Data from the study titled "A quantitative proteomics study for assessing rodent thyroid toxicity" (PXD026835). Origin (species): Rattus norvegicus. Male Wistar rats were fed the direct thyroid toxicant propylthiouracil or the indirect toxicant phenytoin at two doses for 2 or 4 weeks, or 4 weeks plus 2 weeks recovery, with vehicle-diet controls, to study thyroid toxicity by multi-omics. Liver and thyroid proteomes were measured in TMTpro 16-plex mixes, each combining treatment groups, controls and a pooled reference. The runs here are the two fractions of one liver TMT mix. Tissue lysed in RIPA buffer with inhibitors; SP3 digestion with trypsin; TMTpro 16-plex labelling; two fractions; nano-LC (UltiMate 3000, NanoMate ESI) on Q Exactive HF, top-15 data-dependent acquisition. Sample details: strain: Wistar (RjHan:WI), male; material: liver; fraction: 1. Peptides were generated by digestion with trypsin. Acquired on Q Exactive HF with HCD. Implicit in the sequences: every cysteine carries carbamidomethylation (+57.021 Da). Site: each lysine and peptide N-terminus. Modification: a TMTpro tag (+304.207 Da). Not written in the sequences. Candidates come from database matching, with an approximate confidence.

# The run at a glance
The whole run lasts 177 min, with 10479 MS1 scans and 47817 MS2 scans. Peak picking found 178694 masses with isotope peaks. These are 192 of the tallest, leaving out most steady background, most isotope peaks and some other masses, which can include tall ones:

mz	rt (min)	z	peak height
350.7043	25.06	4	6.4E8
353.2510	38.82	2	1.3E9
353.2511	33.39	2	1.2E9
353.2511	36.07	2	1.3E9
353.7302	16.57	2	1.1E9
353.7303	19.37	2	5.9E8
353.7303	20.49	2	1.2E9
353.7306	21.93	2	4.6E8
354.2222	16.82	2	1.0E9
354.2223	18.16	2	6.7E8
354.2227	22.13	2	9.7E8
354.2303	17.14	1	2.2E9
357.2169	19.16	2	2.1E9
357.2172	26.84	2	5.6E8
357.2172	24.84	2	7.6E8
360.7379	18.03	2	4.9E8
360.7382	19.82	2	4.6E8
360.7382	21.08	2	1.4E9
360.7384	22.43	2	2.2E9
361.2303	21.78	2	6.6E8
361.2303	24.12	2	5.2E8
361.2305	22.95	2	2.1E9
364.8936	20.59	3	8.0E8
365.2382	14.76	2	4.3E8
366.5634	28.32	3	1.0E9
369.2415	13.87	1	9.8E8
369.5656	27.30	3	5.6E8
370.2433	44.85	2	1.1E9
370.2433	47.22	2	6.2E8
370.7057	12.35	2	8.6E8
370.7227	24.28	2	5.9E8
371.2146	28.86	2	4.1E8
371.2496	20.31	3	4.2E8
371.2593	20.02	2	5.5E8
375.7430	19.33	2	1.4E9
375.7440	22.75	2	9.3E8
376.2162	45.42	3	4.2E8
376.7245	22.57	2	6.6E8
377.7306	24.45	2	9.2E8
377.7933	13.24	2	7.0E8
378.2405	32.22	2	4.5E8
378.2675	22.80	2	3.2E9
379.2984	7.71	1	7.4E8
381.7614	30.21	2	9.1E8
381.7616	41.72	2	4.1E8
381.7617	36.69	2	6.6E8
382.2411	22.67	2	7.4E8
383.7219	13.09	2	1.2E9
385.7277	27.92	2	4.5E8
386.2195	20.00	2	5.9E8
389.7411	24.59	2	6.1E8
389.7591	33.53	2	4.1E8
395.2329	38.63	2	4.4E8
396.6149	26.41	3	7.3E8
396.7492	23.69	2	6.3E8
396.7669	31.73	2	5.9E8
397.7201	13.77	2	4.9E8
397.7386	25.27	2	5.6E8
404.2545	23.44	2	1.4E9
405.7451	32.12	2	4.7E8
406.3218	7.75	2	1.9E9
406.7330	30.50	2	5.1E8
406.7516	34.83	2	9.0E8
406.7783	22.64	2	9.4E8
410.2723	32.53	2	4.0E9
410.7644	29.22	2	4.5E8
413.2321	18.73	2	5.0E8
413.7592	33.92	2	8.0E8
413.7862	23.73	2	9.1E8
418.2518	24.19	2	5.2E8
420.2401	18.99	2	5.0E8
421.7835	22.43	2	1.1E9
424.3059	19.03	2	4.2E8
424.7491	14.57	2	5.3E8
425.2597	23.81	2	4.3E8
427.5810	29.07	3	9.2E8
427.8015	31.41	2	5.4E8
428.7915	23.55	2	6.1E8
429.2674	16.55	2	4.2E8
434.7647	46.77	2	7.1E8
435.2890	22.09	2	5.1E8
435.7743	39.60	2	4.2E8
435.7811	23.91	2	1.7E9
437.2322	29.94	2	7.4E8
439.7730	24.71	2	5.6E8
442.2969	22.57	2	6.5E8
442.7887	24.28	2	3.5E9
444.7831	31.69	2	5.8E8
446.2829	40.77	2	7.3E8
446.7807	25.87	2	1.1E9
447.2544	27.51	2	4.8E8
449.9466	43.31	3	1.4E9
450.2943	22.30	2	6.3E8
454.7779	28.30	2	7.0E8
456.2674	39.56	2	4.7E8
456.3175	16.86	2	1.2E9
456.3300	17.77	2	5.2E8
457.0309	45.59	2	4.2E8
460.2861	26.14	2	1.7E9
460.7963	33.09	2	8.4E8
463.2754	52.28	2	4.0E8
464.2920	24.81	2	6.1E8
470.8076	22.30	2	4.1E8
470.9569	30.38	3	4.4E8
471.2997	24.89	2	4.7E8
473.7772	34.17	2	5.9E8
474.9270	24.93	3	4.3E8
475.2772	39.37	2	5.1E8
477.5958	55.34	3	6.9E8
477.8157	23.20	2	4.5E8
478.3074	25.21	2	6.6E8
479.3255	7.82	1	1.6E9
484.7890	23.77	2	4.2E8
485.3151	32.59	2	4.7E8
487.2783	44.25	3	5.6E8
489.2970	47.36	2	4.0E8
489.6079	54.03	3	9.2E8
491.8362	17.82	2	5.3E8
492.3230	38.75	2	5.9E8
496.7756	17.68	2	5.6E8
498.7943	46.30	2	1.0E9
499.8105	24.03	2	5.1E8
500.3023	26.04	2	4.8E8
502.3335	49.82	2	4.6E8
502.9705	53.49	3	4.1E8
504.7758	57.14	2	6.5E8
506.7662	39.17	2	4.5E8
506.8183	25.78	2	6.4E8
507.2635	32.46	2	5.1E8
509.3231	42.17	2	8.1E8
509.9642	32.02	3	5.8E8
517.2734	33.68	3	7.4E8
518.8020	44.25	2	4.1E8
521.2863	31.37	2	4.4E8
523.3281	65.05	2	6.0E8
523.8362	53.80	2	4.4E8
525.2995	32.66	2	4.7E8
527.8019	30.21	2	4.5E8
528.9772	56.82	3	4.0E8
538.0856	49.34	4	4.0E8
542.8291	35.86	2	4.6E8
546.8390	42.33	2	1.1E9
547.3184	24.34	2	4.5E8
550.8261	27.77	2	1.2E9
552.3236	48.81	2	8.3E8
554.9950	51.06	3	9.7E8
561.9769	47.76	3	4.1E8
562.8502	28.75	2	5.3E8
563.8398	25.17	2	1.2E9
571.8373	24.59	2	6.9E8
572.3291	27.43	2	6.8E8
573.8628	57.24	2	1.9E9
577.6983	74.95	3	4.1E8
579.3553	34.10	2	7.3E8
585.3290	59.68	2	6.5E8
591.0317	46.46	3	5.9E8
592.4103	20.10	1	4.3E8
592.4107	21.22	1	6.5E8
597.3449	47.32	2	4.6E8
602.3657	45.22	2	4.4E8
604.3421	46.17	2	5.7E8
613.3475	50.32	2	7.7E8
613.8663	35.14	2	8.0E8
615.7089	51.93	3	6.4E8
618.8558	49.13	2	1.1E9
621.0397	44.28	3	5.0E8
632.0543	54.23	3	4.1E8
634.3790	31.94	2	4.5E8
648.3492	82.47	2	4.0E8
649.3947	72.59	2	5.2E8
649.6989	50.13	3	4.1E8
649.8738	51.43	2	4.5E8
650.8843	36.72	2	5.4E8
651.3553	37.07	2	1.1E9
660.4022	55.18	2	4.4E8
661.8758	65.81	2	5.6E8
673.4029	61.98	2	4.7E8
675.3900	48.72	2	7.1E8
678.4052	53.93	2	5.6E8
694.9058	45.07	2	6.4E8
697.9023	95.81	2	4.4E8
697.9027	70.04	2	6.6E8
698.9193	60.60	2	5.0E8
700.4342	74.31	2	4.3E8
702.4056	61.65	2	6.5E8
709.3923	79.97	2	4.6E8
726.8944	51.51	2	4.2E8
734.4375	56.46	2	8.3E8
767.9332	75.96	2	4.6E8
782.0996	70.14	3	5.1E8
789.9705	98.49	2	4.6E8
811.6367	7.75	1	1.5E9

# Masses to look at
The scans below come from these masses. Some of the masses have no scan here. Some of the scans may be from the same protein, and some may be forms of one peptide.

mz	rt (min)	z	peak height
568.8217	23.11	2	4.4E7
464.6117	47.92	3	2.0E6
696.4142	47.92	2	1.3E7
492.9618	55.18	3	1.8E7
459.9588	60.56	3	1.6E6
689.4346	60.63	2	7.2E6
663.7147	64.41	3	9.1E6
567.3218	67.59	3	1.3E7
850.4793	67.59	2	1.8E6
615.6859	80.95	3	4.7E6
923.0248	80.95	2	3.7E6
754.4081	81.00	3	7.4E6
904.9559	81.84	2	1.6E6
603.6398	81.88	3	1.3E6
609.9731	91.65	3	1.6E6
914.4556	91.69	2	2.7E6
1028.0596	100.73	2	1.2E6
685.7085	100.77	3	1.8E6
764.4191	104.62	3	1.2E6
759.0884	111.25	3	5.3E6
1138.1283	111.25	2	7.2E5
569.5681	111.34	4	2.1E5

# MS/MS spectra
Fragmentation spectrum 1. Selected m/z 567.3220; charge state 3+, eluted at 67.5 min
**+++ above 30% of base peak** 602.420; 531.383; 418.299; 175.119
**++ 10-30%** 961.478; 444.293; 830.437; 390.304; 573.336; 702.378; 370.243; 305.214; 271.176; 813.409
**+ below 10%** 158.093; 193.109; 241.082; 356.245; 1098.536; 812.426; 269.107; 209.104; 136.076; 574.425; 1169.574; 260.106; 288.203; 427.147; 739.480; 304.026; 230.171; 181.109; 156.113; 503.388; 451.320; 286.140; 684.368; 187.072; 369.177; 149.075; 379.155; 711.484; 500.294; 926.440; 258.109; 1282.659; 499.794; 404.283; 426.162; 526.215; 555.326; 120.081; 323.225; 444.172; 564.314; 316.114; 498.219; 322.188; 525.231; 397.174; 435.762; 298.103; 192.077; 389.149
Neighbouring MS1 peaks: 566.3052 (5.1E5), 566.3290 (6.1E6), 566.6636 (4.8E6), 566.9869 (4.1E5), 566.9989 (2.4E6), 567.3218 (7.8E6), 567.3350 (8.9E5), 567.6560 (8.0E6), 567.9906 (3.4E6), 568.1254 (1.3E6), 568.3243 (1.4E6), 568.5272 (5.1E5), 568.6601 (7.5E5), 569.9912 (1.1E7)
Proposed peptides: {"LLAHMQEEGVIR": "99%"}
Explained peaks: y1-NH3 at 158.093, y1 at 175.119, AH-CO internal at 181.109, EG internal at 187.072, AH internal at 209.104, QE internal at 258.109, MQ internal at 260.106, HM internal at 269.107, y2-NH3 at 271.176, EGV internal at 286.140, y2 at 288.203, EEG-H2O internal at 298.103, tag ion at 305.214, EEG internal at 316.114, LAH internal at 322.188, b4^2+ at 370.243, MQE internal at 389.149, a1 at 390.304, b1 at 418.299, b5^2+ at 435.762, QEEG internal at 444.172, y4 at 444.293, b6^2+ at 499.794, b6^2+ isotope at 500.294, a2 at 503.388, b2 at 531.383, y5-H2O at 555.326, b7^2+ at 564.314, y5 at 573.336, a3 at 574.425, b3 at 602.420, y6-H2O at 684.368, y6 at 702.378, a4 at 711.484, b4 at 739.480, y7-H2O at 812.426, y7-NH3 at 813.409, y7 at 830.437, y8 at 961.478, y9 at 1098.536, y10 at 1169.574, y11 at 1282.659

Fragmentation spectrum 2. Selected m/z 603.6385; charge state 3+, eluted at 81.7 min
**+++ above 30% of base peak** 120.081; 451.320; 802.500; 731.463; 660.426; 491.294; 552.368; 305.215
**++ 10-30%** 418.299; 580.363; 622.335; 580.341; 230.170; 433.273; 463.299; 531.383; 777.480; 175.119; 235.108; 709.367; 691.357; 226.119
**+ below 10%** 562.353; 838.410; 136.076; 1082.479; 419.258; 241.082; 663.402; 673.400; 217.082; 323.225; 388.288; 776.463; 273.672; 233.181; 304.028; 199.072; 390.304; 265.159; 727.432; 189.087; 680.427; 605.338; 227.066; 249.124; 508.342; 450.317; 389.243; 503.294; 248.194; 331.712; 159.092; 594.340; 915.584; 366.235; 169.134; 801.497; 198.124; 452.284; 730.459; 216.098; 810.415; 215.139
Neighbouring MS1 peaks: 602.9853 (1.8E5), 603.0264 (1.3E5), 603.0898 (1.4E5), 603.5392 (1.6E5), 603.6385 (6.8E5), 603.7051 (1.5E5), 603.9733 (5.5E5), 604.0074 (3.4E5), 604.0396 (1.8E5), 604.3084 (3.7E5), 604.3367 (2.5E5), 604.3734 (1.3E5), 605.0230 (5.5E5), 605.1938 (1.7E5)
Proposed peptides: {"WMSEEDFEK": "99%"}
Explained peaks: imm(F) at 120.081, imm(W) at 159.092, tag ion at 305.215, y1 at 451.320, a1 at 463.299, b1 at 491.294, y2-H2O at 562.353, y2 at 580.363, a2 at 594.340, b2 at 622.335, b3-H2O at 691.357, b3 at 709.367, y3 at 727.432, a4 at 810.415, b4 at 838.410, b6 at 1082.479

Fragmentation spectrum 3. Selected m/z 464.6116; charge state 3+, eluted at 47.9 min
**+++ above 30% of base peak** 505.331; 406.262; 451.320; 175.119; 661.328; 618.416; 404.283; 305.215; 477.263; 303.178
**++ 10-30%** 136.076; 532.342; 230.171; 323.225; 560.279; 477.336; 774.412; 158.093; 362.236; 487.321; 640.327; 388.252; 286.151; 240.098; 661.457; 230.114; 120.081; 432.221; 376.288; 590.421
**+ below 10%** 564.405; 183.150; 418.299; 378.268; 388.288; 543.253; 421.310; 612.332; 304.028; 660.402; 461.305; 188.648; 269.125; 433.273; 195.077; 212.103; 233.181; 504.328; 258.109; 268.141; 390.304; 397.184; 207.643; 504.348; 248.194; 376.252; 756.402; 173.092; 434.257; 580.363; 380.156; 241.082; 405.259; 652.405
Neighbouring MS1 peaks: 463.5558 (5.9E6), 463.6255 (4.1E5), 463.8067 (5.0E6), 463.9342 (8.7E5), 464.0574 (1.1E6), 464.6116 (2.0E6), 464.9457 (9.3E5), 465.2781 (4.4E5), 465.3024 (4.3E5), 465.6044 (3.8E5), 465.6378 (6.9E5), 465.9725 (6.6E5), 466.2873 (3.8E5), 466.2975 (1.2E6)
Proposed peptides: {"TVIITQEQR": "99%"}
Explained peaks: y1-NH3 at 158.093, y1 at 175.119, TQ-H2O internal at 212.103, TQ internal at 230.114, QE-H2O internal at 240.098, QE internal at 258.109, y2-NH3 at 286.151, y2 at 303.178, tag ion at 305.215, a1 at 378.268, b1 at 406.262, y3 at 432.221, a2 at 477.336, b2-H2O at 487.321, b2 at 505.331, y4-NH3 at 543.253, y4 at 560.279, a3 at 590.421, b3 at 618.416, y5 at 661.328, y6-H2O at 756.402, y6 at 774.412

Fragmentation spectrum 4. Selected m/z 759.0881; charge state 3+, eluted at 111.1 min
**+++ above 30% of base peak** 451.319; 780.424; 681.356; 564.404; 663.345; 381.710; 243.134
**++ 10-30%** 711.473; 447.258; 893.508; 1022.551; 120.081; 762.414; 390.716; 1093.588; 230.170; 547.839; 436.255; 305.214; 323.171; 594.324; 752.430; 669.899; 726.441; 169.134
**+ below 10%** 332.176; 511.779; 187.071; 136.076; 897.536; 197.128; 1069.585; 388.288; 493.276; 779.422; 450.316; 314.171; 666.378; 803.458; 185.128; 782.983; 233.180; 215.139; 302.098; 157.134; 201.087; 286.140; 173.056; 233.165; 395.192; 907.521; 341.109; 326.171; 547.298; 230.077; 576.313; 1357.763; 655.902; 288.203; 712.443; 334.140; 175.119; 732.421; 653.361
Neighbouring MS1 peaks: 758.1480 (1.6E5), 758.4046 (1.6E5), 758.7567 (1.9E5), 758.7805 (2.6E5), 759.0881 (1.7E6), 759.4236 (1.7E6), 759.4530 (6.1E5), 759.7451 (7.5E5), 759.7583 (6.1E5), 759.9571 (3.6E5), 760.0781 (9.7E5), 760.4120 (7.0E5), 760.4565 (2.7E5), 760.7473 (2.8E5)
Proposed peptides: {"MGTSVLEALGDGEFIK": "99%"}
Explained peaks: imm(F) at 120.081, AL-CO internal at 157.134, GD internal at 173.056, AL internal at 185.128, GE internal at 187.071, EA internal at 201.087, LE-CO internal at 215.139, GDG internal at 230.077, LE internal at 243.134, LGD internal at 286.140, DGE internal at 302.098, tag ion at 305.214, LEA internal at 314.171, GEF internal at 334.140, b1 at 436.255, y1 at 451.319, b2 at 493.276, y2 at 564.404, b3-H2O at 576.313, b3 at 594.324, a4 at 653.361, b4-H2O at 663.345, b4 at 681.356, y3 at 711.473, a5 at 752.430, b5-H2O at 762.414, b5 at 780.424, b6 at 893.508, y5 at 897.536, b7 at 1022.551, y7 at 1069.585, b8 at 1093.588

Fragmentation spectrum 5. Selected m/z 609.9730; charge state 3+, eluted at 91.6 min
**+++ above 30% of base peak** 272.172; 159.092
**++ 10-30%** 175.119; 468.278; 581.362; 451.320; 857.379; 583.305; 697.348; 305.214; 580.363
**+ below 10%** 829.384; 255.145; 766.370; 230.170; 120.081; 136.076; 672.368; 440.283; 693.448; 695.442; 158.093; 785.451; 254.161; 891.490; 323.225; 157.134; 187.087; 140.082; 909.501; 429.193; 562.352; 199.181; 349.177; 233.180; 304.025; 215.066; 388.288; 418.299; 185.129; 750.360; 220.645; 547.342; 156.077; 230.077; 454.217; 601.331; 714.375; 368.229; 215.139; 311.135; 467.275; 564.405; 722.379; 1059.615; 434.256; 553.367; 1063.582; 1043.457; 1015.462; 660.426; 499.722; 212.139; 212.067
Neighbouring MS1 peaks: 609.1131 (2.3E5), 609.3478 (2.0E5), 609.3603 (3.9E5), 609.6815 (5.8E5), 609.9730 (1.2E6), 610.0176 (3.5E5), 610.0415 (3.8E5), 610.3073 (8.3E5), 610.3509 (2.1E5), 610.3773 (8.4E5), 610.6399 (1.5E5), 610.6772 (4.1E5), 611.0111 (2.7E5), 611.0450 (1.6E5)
Proposed peptides: {"YDNCWLALTDPR": "99%"}
Explained peaks: imm(Y) at 136.076, LA-CO internal at 157.134, y1-NH3 at 158.093, imm(W) at 159.092, y1 at 175.119, LA internal at 185.129, LT internal at 215.139, DN internal at 230.077, y2-H2O at 254.161, y2-NH3 at 255.145, y2 at 272.172, tag ion at 305.214, a1 at 440.283, y11^3+ at 454.217, b1 at 468.278, b2 at 583.305, y5 at 601.331, y6 at 672.368, b3 at 697.348, y7 at 785.451, a4 at 829.384, b4 at 857.379, a5 at 1015.462, b5 at 1043.457

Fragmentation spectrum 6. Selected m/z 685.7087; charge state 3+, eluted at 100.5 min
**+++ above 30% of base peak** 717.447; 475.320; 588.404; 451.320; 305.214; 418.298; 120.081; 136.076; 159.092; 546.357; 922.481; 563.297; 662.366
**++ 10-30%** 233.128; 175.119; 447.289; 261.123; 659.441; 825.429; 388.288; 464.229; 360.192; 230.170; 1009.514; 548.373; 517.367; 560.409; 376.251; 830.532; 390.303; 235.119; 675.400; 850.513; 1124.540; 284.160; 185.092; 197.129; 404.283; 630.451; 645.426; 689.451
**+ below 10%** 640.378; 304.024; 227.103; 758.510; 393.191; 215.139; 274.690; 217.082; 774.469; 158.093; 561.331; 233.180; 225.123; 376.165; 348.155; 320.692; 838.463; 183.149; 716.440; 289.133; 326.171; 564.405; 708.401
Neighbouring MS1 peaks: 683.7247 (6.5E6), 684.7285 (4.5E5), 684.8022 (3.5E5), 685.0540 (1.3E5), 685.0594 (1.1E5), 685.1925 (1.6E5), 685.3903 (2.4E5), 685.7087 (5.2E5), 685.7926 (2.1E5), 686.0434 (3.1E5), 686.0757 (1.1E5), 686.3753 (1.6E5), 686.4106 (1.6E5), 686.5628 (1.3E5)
Proposed peptides: {"IGIELTDSPYVVASMR": "99%"}
Explained peaks: imm(Y) at 136.076, y1-NH3 at 158.093, y1 at 175.119, SP internal at 185.092, LT-H2O internal at 197.129, LT internal at 215.139, TD internal at 217.082, PY-CO internal at 233.128, PY internal at 261.123, y2-NH3 at 289.133, tag ion at 305.214, SPY internal at 348.155, PYV internal at 360.192, y3-NH3 at 376.165, a1 at 390.303, y3 at 393.191, b1 at 418.298, y4 at 464.229, b2 at 475.320, a3 at 560.409, y5 at 563.297, b3 at 588.404, y6 at 662.366, a4 at 689.451, b4 at 717.447, y7 at 825.429, b5 at 830.532, y8 at 922.481, y9 at 1009.514, y10 at 1124.540
Probably mixed in: VLIQVGYEPLPPTIGR (3+, m/z 686.07): b2 at 517.367, b3 at 630.451, y6 at 640.378, b4 at 758.510, y8 at 850.513

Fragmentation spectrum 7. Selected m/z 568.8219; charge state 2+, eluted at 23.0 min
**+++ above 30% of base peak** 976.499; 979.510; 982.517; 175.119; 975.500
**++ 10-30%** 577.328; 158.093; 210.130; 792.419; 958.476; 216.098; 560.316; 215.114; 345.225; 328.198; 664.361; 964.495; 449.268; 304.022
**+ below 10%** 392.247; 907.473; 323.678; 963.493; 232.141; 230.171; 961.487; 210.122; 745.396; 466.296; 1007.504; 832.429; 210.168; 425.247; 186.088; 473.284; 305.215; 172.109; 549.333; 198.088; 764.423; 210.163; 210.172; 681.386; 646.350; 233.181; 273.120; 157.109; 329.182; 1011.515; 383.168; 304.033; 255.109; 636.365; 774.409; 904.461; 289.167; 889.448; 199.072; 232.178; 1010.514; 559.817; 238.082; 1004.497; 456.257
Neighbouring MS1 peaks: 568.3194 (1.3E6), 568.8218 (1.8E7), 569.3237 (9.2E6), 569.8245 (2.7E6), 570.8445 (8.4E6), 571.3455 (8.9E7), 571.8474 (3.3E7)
Proposed peptides: {"SGQSQLGR": "99%"}
Explained peaks: y1-H2O at 157.109, y1-NH3 at 158.093, y1 at 175.119, y2-NH3 at 215.114, y2 at 232.141, GQS-H2O internal at 255.109, GQS internal at 273.120, tag ion at 305.215, y3-NH3 at 328.198, SQL internal at 329.182, y3 at 345.225, b1 at 392.247, b2 at 449.268, y4-NH3 at 456.257, y4 at 473.284, a3 at 549.333, precursor-H2O^2+ at 559.817, y5 at 560.316, b3 at 577.328, a4 at 636.365, b4-H2O at 646.350, b4 at 664.361, y7 at 745.396, a5 at 764.423, b5-H2O at 774.409, b5 at 792.419

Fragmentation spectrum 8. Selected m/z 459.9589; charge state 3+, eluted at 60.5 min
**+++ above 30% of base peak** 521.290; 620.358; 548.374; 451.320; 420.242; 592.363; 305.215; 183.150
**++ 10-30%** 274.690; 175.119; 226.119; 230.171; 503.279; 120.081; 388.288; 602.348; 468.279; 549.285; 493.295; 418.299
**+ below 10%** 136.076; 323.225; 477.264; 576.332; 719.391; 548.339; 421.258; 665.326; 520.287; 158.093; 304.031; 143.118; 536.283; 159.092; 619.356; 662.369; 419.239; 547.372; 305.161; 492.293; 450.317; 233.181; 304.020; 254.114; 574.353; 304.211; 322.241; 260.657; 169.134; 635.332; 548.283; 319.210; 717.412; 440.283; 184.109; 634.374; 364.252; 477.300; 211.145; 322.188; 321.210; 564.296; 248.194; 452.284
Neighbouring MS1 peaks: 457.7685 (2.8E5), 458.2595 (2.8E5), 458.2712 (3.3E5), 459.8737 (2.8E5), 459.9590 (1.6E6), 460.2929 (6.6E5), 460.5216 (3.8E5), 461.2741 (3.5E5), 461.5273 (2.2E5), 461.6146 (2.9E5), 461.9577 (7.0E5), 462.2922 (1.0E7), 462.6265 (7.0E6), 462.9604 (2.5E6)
Proposed peptides: {"DTVPIPK": "95%"}
Explained peaks: PI-CO internal at 183.150, PI internal at 211.145, y2^2+ at 274.690, tag ion at 305.215, b1 at 420.242, y1 at 451.320, a2 at 493.295, b2-H2O at 503.279, b2 at 521.290, y2 at 548.374, a3 at 592.363, b3-H2O at 602.348, b3 at 620.358, b4 at 717.412

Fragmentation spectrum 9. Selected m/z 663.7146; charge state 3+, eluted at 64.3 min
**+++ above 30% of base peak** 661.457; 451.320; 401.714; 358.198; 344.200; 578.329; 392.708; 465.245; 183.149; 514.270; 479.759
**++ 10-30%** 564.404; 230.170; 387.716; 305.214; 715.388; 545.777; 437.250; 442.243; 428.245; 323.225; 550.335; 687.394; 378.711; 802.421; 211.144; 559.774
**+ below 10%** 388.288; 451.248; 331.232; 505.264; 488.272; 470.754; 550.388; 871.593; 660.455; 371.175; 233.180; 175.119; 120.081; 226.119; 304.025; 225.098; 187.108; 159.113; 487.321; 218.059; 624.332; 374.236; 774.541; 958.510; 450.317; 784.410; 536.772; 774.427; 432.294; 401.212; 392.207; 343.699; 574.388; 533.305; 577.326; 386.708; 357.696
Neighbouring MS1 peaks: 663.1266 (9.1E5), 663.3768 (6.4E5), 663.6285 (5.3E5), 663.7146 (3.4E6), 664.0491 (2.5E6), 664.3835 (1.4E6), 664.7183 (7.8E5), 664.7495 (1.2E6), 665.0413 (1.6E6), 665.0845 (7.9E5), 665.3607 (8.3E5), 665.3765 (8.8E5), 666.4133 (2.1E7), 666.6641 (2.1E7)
Proposed peptides: {"CLHSVGCPLPLK": "99%"}
Explained peaks: SV-CO internal at 159.113, PL-CO internal at 183.149, SV internal at 187.108, PL internal at 211.144, GC internal at 218.059, HS internal at 225.098, tag ion at 305.214, y3^2+ at 331.232, b3^2+ at 358.198, CPL internal at 371.175, b4-H2O^2+ at 392.708, b4^2+ at 401.714, a1 at 437.250, b5-H2O^2+ at 442.243, b5^2+ at 451.248, y1 at 451.320, b1 at 465.245, b6-H2O^2+ at 470.754, b6^2+ at 479.759, a2 at 550.335, b7^2+ at 559.774, y2 at 564.404, b2 at 578.329, y3 at 661.457, a3 at 687.394, b3 at 715.388, a4 at 774.427, y4 at 774.541, b4-H2O at 784.410, b4 at 802.421, y5 at 871.593, b6 at 958.510

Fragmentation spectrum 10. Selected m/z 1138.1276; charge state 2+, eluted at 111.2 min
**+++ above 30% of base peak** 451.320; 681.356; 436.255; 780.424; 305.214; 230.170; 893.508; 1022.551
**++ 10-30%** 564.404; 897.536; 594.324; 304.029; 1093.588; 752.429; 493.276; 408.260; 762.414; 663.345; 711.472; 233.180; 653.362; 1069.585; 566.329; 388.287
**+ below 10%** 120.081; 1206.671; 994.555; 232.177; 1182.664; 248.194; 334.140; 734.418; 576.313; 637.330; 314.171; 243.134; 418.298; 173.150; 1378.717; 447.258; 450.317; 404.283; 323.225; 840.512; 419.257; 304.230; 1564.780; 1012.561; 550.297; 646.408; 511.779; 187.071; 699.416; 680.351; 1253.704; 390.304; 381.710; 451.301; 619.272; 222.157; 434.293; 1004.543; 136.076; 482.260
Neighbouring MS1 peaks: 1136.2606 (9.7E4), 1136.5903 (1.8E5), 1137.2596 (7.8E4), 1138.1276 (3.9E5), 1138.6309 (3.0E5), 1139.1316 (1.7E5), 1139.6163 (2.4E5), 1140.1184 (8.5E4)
The same neutral mass as scan 4, at another charge and at about the same time. Shared peaks include that scan's b6, b7, b8, y1, y2, y3, y5 and y7.
Proposed peptides: {"MGTSVLEALGDGEFIK": "99%"}
Explained peaks: imm(F) at 120.081, GE internal at 187.071, LE internal at 243.134, tag ion at 305.214, LEA internal at 314.171, GEF internal at 334.140, a1 at 408.260, y1-NH3 at 434.293, b1 at 436.255, y1 at 451.320, b2 at 493.276, y2 at 564.404, a3 at 566.329, b3-H2O at 576.313, b3 at 594.324, a4 at 653.362, b4-H2O at 663.345, b4 at 681.356, y3 at 711.472, a5 at 752.429, b5-H2O at 762.414, b5 at 780.424, y4 at 840.512, b6 at 893.508, y5 at 897.536, y6-H2O at 994.555, b7-H2O at 1004.543, y6 at 1012.561, b7 at 1022.551, y7 at 1069.585, b8 at 1093.588, y8 at 1182.664, b9 at 1206.671, y9 at 1253.704, b11 at 1378.717, b13 at 1564.780

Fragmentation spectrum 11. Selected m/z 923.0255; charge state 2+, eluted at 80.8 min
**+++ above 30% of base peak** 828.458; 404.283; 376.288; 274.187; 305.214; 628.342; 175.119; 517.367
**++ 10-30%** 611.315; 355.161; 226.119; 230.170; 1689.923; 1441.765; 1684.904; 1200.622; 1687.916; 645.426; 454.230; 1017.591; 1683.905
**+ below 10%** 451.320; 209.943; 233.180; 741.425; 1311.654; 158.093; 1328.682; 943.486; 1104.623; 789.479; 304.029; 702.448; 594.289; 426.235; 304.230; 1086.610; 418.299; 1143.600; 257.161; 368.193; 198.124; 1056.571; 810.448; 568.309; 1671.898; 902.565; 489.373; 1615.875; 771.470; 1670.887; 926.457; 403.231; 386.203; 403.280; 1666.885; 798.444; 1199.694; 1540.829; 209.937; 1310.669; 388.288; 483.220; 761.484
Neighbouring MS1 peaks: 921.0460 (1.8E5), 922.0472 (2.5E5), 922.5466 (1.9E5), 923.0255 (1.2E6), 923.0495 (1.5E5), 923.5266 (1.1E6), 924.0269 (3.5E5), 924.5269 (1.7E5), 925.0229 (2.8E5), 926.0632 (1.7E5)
Proposed peptides: {"VIQGSLDSLPQEVR": "99%"}
Explained peaks: y1-NH3 at 158.093, y1 at 175.119, PQ-CO internal at 198.124, PQ internal at 226.119, y2-NH3 at 257.161, y2 at 274.187, tag ion at 305.214, PQE internal at 355.161, a1 at 376.288, y3-NH3 at 386.203, y3 at 403.231, b1 at 404.283, SLPQ internal at 426.235, PQEV internal at 454.230, a2 at 489.373, b2 at 517.367, y5-NH3 at 611.315, y5 at 628.342, b3 at 645.426, b4 at 702.448, y6 at 741.425, a5 at 761.484, b5-H2O at 771.470, b5 at 789.479, y7-H2O at 810.448, y7 at 828.458, b6 at 902.565, y8-NH3 at 926.457, y8 at 943.486, b7 at 1017.591, y9 at 1056.571, b8-H2O at 1086.610, b8 at 1104.623, y10 at 1143.600, b9-H2O at 1199.694, y11 at 1200.622, y12-H2O at 1310.669, y12-NH3 at 1311.654, y12 at 1328.682, y13 at 1441.765

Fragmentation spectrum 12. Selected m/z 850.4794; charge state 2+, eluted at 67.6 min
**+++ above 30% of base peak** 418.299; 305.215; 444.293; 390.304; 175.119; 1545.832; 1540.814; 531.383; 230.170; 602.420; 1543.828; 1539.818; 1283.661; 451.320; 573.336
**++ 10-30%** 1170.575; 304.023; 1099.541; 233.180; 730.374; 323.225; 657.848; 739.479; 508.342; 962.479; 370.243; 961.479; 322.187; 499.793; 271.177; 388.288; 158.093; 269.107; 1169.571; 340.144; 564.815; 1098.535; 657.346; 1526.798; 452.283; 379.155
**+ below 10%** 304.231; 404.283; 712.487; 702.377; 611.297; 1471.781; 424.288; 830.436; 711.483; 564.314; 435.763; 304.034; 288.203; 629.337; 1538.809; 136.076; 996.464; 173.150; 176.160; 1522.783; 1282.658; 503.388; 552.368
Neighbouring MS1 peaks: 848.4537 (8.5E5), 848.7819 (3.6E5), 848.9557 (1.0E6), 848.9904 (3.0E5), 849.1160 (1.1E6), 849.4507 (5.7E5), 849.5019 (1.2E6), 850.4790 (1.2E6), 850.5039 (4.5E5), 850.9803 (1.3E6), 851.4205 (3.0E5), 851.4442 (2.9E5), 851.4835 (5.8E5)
Same neutral mass as scan 1, in a different charge state and at about the same time. Recurring here: scan 1's y4, y5, y6, y7, y8, y9, y10 and y11.
Proposed peptides: {"LLAHMQEEGVIR": "99%"}
Explained peaks: y1-NH3 at 158.093, y1 at 175.119, HM internal at 269.107, y2-NH3 at 271.177, y2 at 288.203, tag ion at 305.215, LAH internal at 322.187, AHM internal at 340.144, y3-NH3 at 370.243, a1 at 390.304, b1 at 418.299, y4 at 444.293, b6^2+ at 499.793, a2 at 503.388, b2 at 531.383, b7^2+ at 564.314, b7^2+ isotope at 564.815, y5 at 573.336, b3 at 602.420, b9^2+ at 657.346, y6 at 702.377, a4 at 711.483, b4 at 739.479, y7 at 830.436, y8 at 961.479, y9 at 1098.535, y10 at 1169.571, y11 at 1282.658

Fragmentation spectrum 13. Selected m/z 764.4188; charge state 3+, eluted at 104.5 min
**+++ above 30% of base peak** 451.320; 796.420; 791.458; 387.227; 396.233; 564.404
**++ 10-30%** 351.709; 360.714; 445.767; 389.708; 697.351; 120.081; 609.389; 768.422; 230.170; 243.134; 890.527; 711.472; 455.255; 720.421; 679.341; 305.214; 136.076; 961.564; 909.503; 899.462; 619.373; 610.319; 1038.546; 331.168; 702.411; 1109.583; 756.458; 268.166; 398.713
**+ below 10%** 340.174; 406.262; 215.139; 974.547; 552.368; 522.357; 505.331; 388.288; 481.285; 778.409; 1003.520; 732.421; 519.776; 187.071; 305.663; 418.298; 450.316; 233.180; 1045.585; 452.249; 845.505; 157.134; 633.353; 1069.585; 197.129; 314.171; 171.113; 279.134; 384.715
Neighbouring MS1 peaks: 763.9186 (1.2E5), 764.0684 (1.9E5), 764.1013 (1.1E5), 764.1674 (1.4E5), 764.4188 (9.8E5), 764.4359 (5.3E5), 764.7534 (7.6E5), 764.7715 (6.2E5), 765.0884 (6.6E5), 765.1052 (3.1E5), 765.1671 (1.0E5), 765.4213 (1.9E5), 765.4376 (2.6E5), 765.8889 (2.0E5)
Compared with scan 4, the neutral mass is about 15.99 Da heavier. Shared peaks include that scan's y1, y2, y3 and y7. Moved by the same mass: that scan's b1 to 452.249, b3 to 610.319, b4 to 697.351, b5 to 796.420, b6 to 909.503.
Proposed peptides: {"M(ox)GTSVLEALGDGEFIK": "99%"}
Explained peaks: imm(F) at 120.081, tag ion at 305.214, LEA internal at 314.171, y1 at 451.320, b1 at 452.249, y2 at 564.404, b3 at 610.319, b4-CH4SO at 633.353, b4-H2O at 679.341, b4 at 697.351, y3 at 711.472, b5-CH4SO at 732.421, a5 at 768.422, b5-H2O at 778.409, b5 at 796.420, b6-CH4SO at 845.505, b6 at 909.503, b7-CH4SO at 974.547, b7 at 1038.546, b8-CH4SO at 1045.585, y7 at 1069.585, b8 at 1109.583
Probably mixed in: TVNTAVALTLSCFGTK (3+, m/z 764.44): b2 at 505.331, y2 at 552.368, y3 at 609.389, b3 at 619.373, b4 at 720.421, y4 at 756.458, b5 at 791.458, b6 at 890.527, b7 at 961.564, y6 at 1003.520

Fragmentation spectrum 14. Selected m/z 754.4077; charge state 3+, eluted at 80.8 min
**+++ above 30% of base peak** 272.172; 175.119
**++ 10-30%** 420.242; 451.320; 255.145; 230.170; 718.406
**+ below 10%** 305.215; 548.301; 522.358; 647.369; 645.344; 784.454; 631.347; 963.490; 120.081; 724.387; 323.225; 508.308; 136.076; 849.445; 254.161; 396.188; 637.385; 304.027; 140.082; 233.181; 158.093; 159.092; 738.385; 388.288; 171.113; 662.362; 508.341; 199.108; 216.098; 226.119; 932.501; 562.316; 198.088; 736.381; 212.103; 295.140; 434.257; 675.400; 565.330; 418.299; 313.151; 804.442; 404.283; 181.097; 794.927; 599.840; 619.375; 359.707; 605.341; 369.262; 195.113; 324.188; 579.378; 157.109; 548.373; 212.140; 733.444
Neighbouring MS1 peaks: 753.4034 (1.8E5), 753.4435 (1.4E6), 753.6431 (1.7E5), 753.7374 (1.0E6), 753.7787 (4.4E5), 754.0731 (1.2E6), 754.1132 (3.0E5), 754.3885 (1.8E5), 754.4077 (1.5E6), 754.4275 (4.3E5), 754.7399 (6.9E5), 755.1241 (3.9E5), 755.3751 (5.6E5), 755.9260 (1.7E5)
Proposed peptides: {"KYDNCWLALTDPR isolated at M+1": "99%"}
Explained peaks: imm(Y) at 136.076, y1-H2O at 157.109, y1-NH3 at 158.093, imm(W) at 159.092, y1 at 175.119, y2-H2O at 254.161, y2-NH3 at 255.145, y2 at 272.172, tag ion at 305.215, b1^2+ at 369.262, b3^2+ at 508.308, b4^2+ at 565.330, b5^2+ at 645.344, b6^2+ at 738.385, b7^2+ at 794.927

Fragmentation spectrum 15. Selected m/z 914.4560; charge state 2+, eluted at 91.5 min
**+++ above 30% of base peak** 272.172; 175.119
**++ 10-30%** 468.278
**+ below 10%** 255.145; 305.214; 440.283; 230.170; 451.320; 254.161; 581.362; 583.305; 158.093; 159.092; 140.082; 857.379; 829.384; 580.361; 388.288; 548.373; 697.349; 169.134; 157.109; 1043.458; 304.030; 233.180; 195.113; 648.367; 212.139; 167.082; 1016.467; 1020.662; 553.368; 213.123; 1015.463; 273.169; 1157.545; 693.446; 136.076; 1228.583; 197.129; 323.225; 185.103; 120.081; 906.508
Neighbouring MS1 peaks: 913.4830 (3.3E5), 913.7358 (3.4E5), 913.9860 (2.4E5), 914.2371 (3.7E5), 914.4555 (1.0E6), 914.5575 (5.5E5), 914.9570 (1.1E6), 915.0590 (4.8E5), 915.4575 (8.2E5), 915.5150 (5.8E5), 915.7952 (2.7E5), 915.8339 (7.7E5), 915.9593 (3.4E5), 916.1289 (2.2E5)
The same neutral mass as scan 5, in a different charge state and at about the same time. The peaks in common include that scan's b1, b2, b3, b4, b5, y1 and y2.
Proposed peptides: {"YDNCWLALTDPR": "99%"}
Explained peaks: imm(Y) at 136.076, y1-H2O at 157.109, y1-NH3 at 158.093, imm(W) at 159.092, y1 at 175.119, y2-H2O at 254.161, y2-NH3 at 255.145, y2 at 272.172, tag ion at 305.214, a1 at 440.283, b1 at 468.278, b2 at 583.305, b3 at 697.349, a4 at 829.384, b4 at 857.379, a5 at 1015.463, a5 isotope at 1016.467, b5 at 1043.458, y10-NH3 at 1228.583

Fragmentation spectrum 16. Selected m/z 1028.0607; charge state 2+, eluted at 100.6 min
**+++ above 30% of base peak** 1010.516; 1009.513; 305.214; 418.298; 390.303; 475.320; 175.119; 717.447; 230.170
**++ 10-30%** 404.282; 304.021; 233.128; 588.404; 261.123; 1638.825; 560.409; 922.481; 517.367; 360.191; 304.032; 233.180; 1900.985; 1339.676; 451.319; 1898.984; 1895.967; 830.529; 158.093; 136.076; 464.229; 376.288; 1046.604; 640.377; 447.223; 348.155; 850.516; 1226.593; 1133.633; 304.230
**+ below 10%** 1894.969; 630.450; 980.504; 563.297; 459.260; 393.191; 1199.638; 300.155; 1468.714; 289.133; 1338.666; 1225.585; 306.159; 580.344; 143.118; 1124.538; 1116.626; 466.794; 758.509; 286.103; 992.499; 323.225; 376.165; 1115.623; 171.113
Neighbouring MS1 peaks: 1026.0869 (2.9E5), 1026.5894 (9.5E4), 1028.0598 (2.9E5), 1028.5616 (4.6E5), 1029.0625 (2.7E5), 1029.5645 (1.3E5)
The same neutral mass as scan 6, in a different charge state and at about the same time. Recurring here: that scan's b5, y1, y3, y4, y5, y8, y9 and y10.
Proposed peptides: {"IGIELTDSPYVVASMR": "99%"}
Explained peaks: imm(Y) at 136.076, GI-CO internal at 143.118, y1-NH3 at 158.093, GI internal at 171.113, y1 at 175.119, PY-CO internal at 233.128, PY internal at 261.123, y2-NH3 at 289.133, GIE internal at 300.155, tag ion at 305.214, y2 at 306.159, SPY internal at 348.155, PYV internal at 360.191, y3-NH3 at 376.165, a1 at 390.303, y3 at 393.191, b1 at 418.298, SPYV internal at 447.223, PYVV internal at 459.260, y4 at 464.229, b2 at 475.320, a3 at 560.409, y5 at 563.297, b3 at 588.404, b4 at 717.447, b5 at 830.529, y8 at 922.481, y9 at 1009.513, y9 isotope at 1010.516, b7 at 1046.604, b8-H2O at 1115.623, b8-H2O isotope at 1116.626, y10 at 1124.538, b8 at 1133.633, y11 at 1225.585, y11 isotope at 1226.593, y12 at 1338.666

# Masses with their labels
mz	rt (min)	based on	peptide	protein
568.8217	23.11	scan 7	SGQSQLGR	Pck1
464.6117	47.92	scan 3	TVIITQEQR	Pck1
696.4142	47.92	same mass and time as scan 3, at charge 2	TVIITQEQR	Pck1
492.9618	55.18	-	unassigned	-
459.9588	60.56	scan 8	DTVPIPK	Pck1
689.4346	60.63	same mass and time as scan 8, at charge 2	DTVPIPK	Pck1
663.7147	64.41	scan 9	CLHSVGCPLPLK	Pck1
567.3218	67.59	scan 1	LLAHMQEEGVIR	Pck1
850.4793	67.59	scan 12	LLAHMQEEGVIR	Pck1
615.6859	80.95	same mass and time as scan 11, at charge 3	VIQGSLDSLPQEVR	Pck1
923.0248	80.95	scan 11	VIQGSLDSLPQEVR	Pck1
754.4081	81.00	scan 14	KYDNCWLALTDPR isolated at M+1	Pck1
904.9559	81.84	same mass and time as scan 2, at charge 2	WMSEEDFEK	Pck1
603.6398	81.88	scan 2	WMSEEDFEK	Pck1
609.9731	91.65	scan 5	YDNCWLALTDPR	Pck1
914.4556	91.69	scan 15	YDNCWLALTDPR	Pck1
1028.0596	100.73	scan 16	IGIELTDSPYVVASMR	Pck1
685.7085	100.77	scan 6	IGIELTDSPYVVASMR	Pck1
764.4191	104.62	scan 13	M(ox)GTSVLEALGDGEFIK	Pck1
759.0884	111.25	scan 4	MGTSVLEALGDGEFIK	Pck1
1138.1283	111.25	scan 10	MGTSVLEALGDGEFIK	Pck1
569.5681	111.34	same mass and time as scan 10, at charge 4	MGTSVLEALGDGEFIK	Pck1

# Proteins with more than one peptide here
- Scans 1, 2, 3, 4, 5, 6, 7, 8, 9, 10, 11, 12, 13, 14, 15 and 16: 11 peptides of Phosphoenolpyruvate carboxykinase, cytosolic [GTP] (Pck1, P07379). These scans cover residues 15-28, 56-67, 71-83, 92-124, 156-171 and 176-203 of its 622 residues.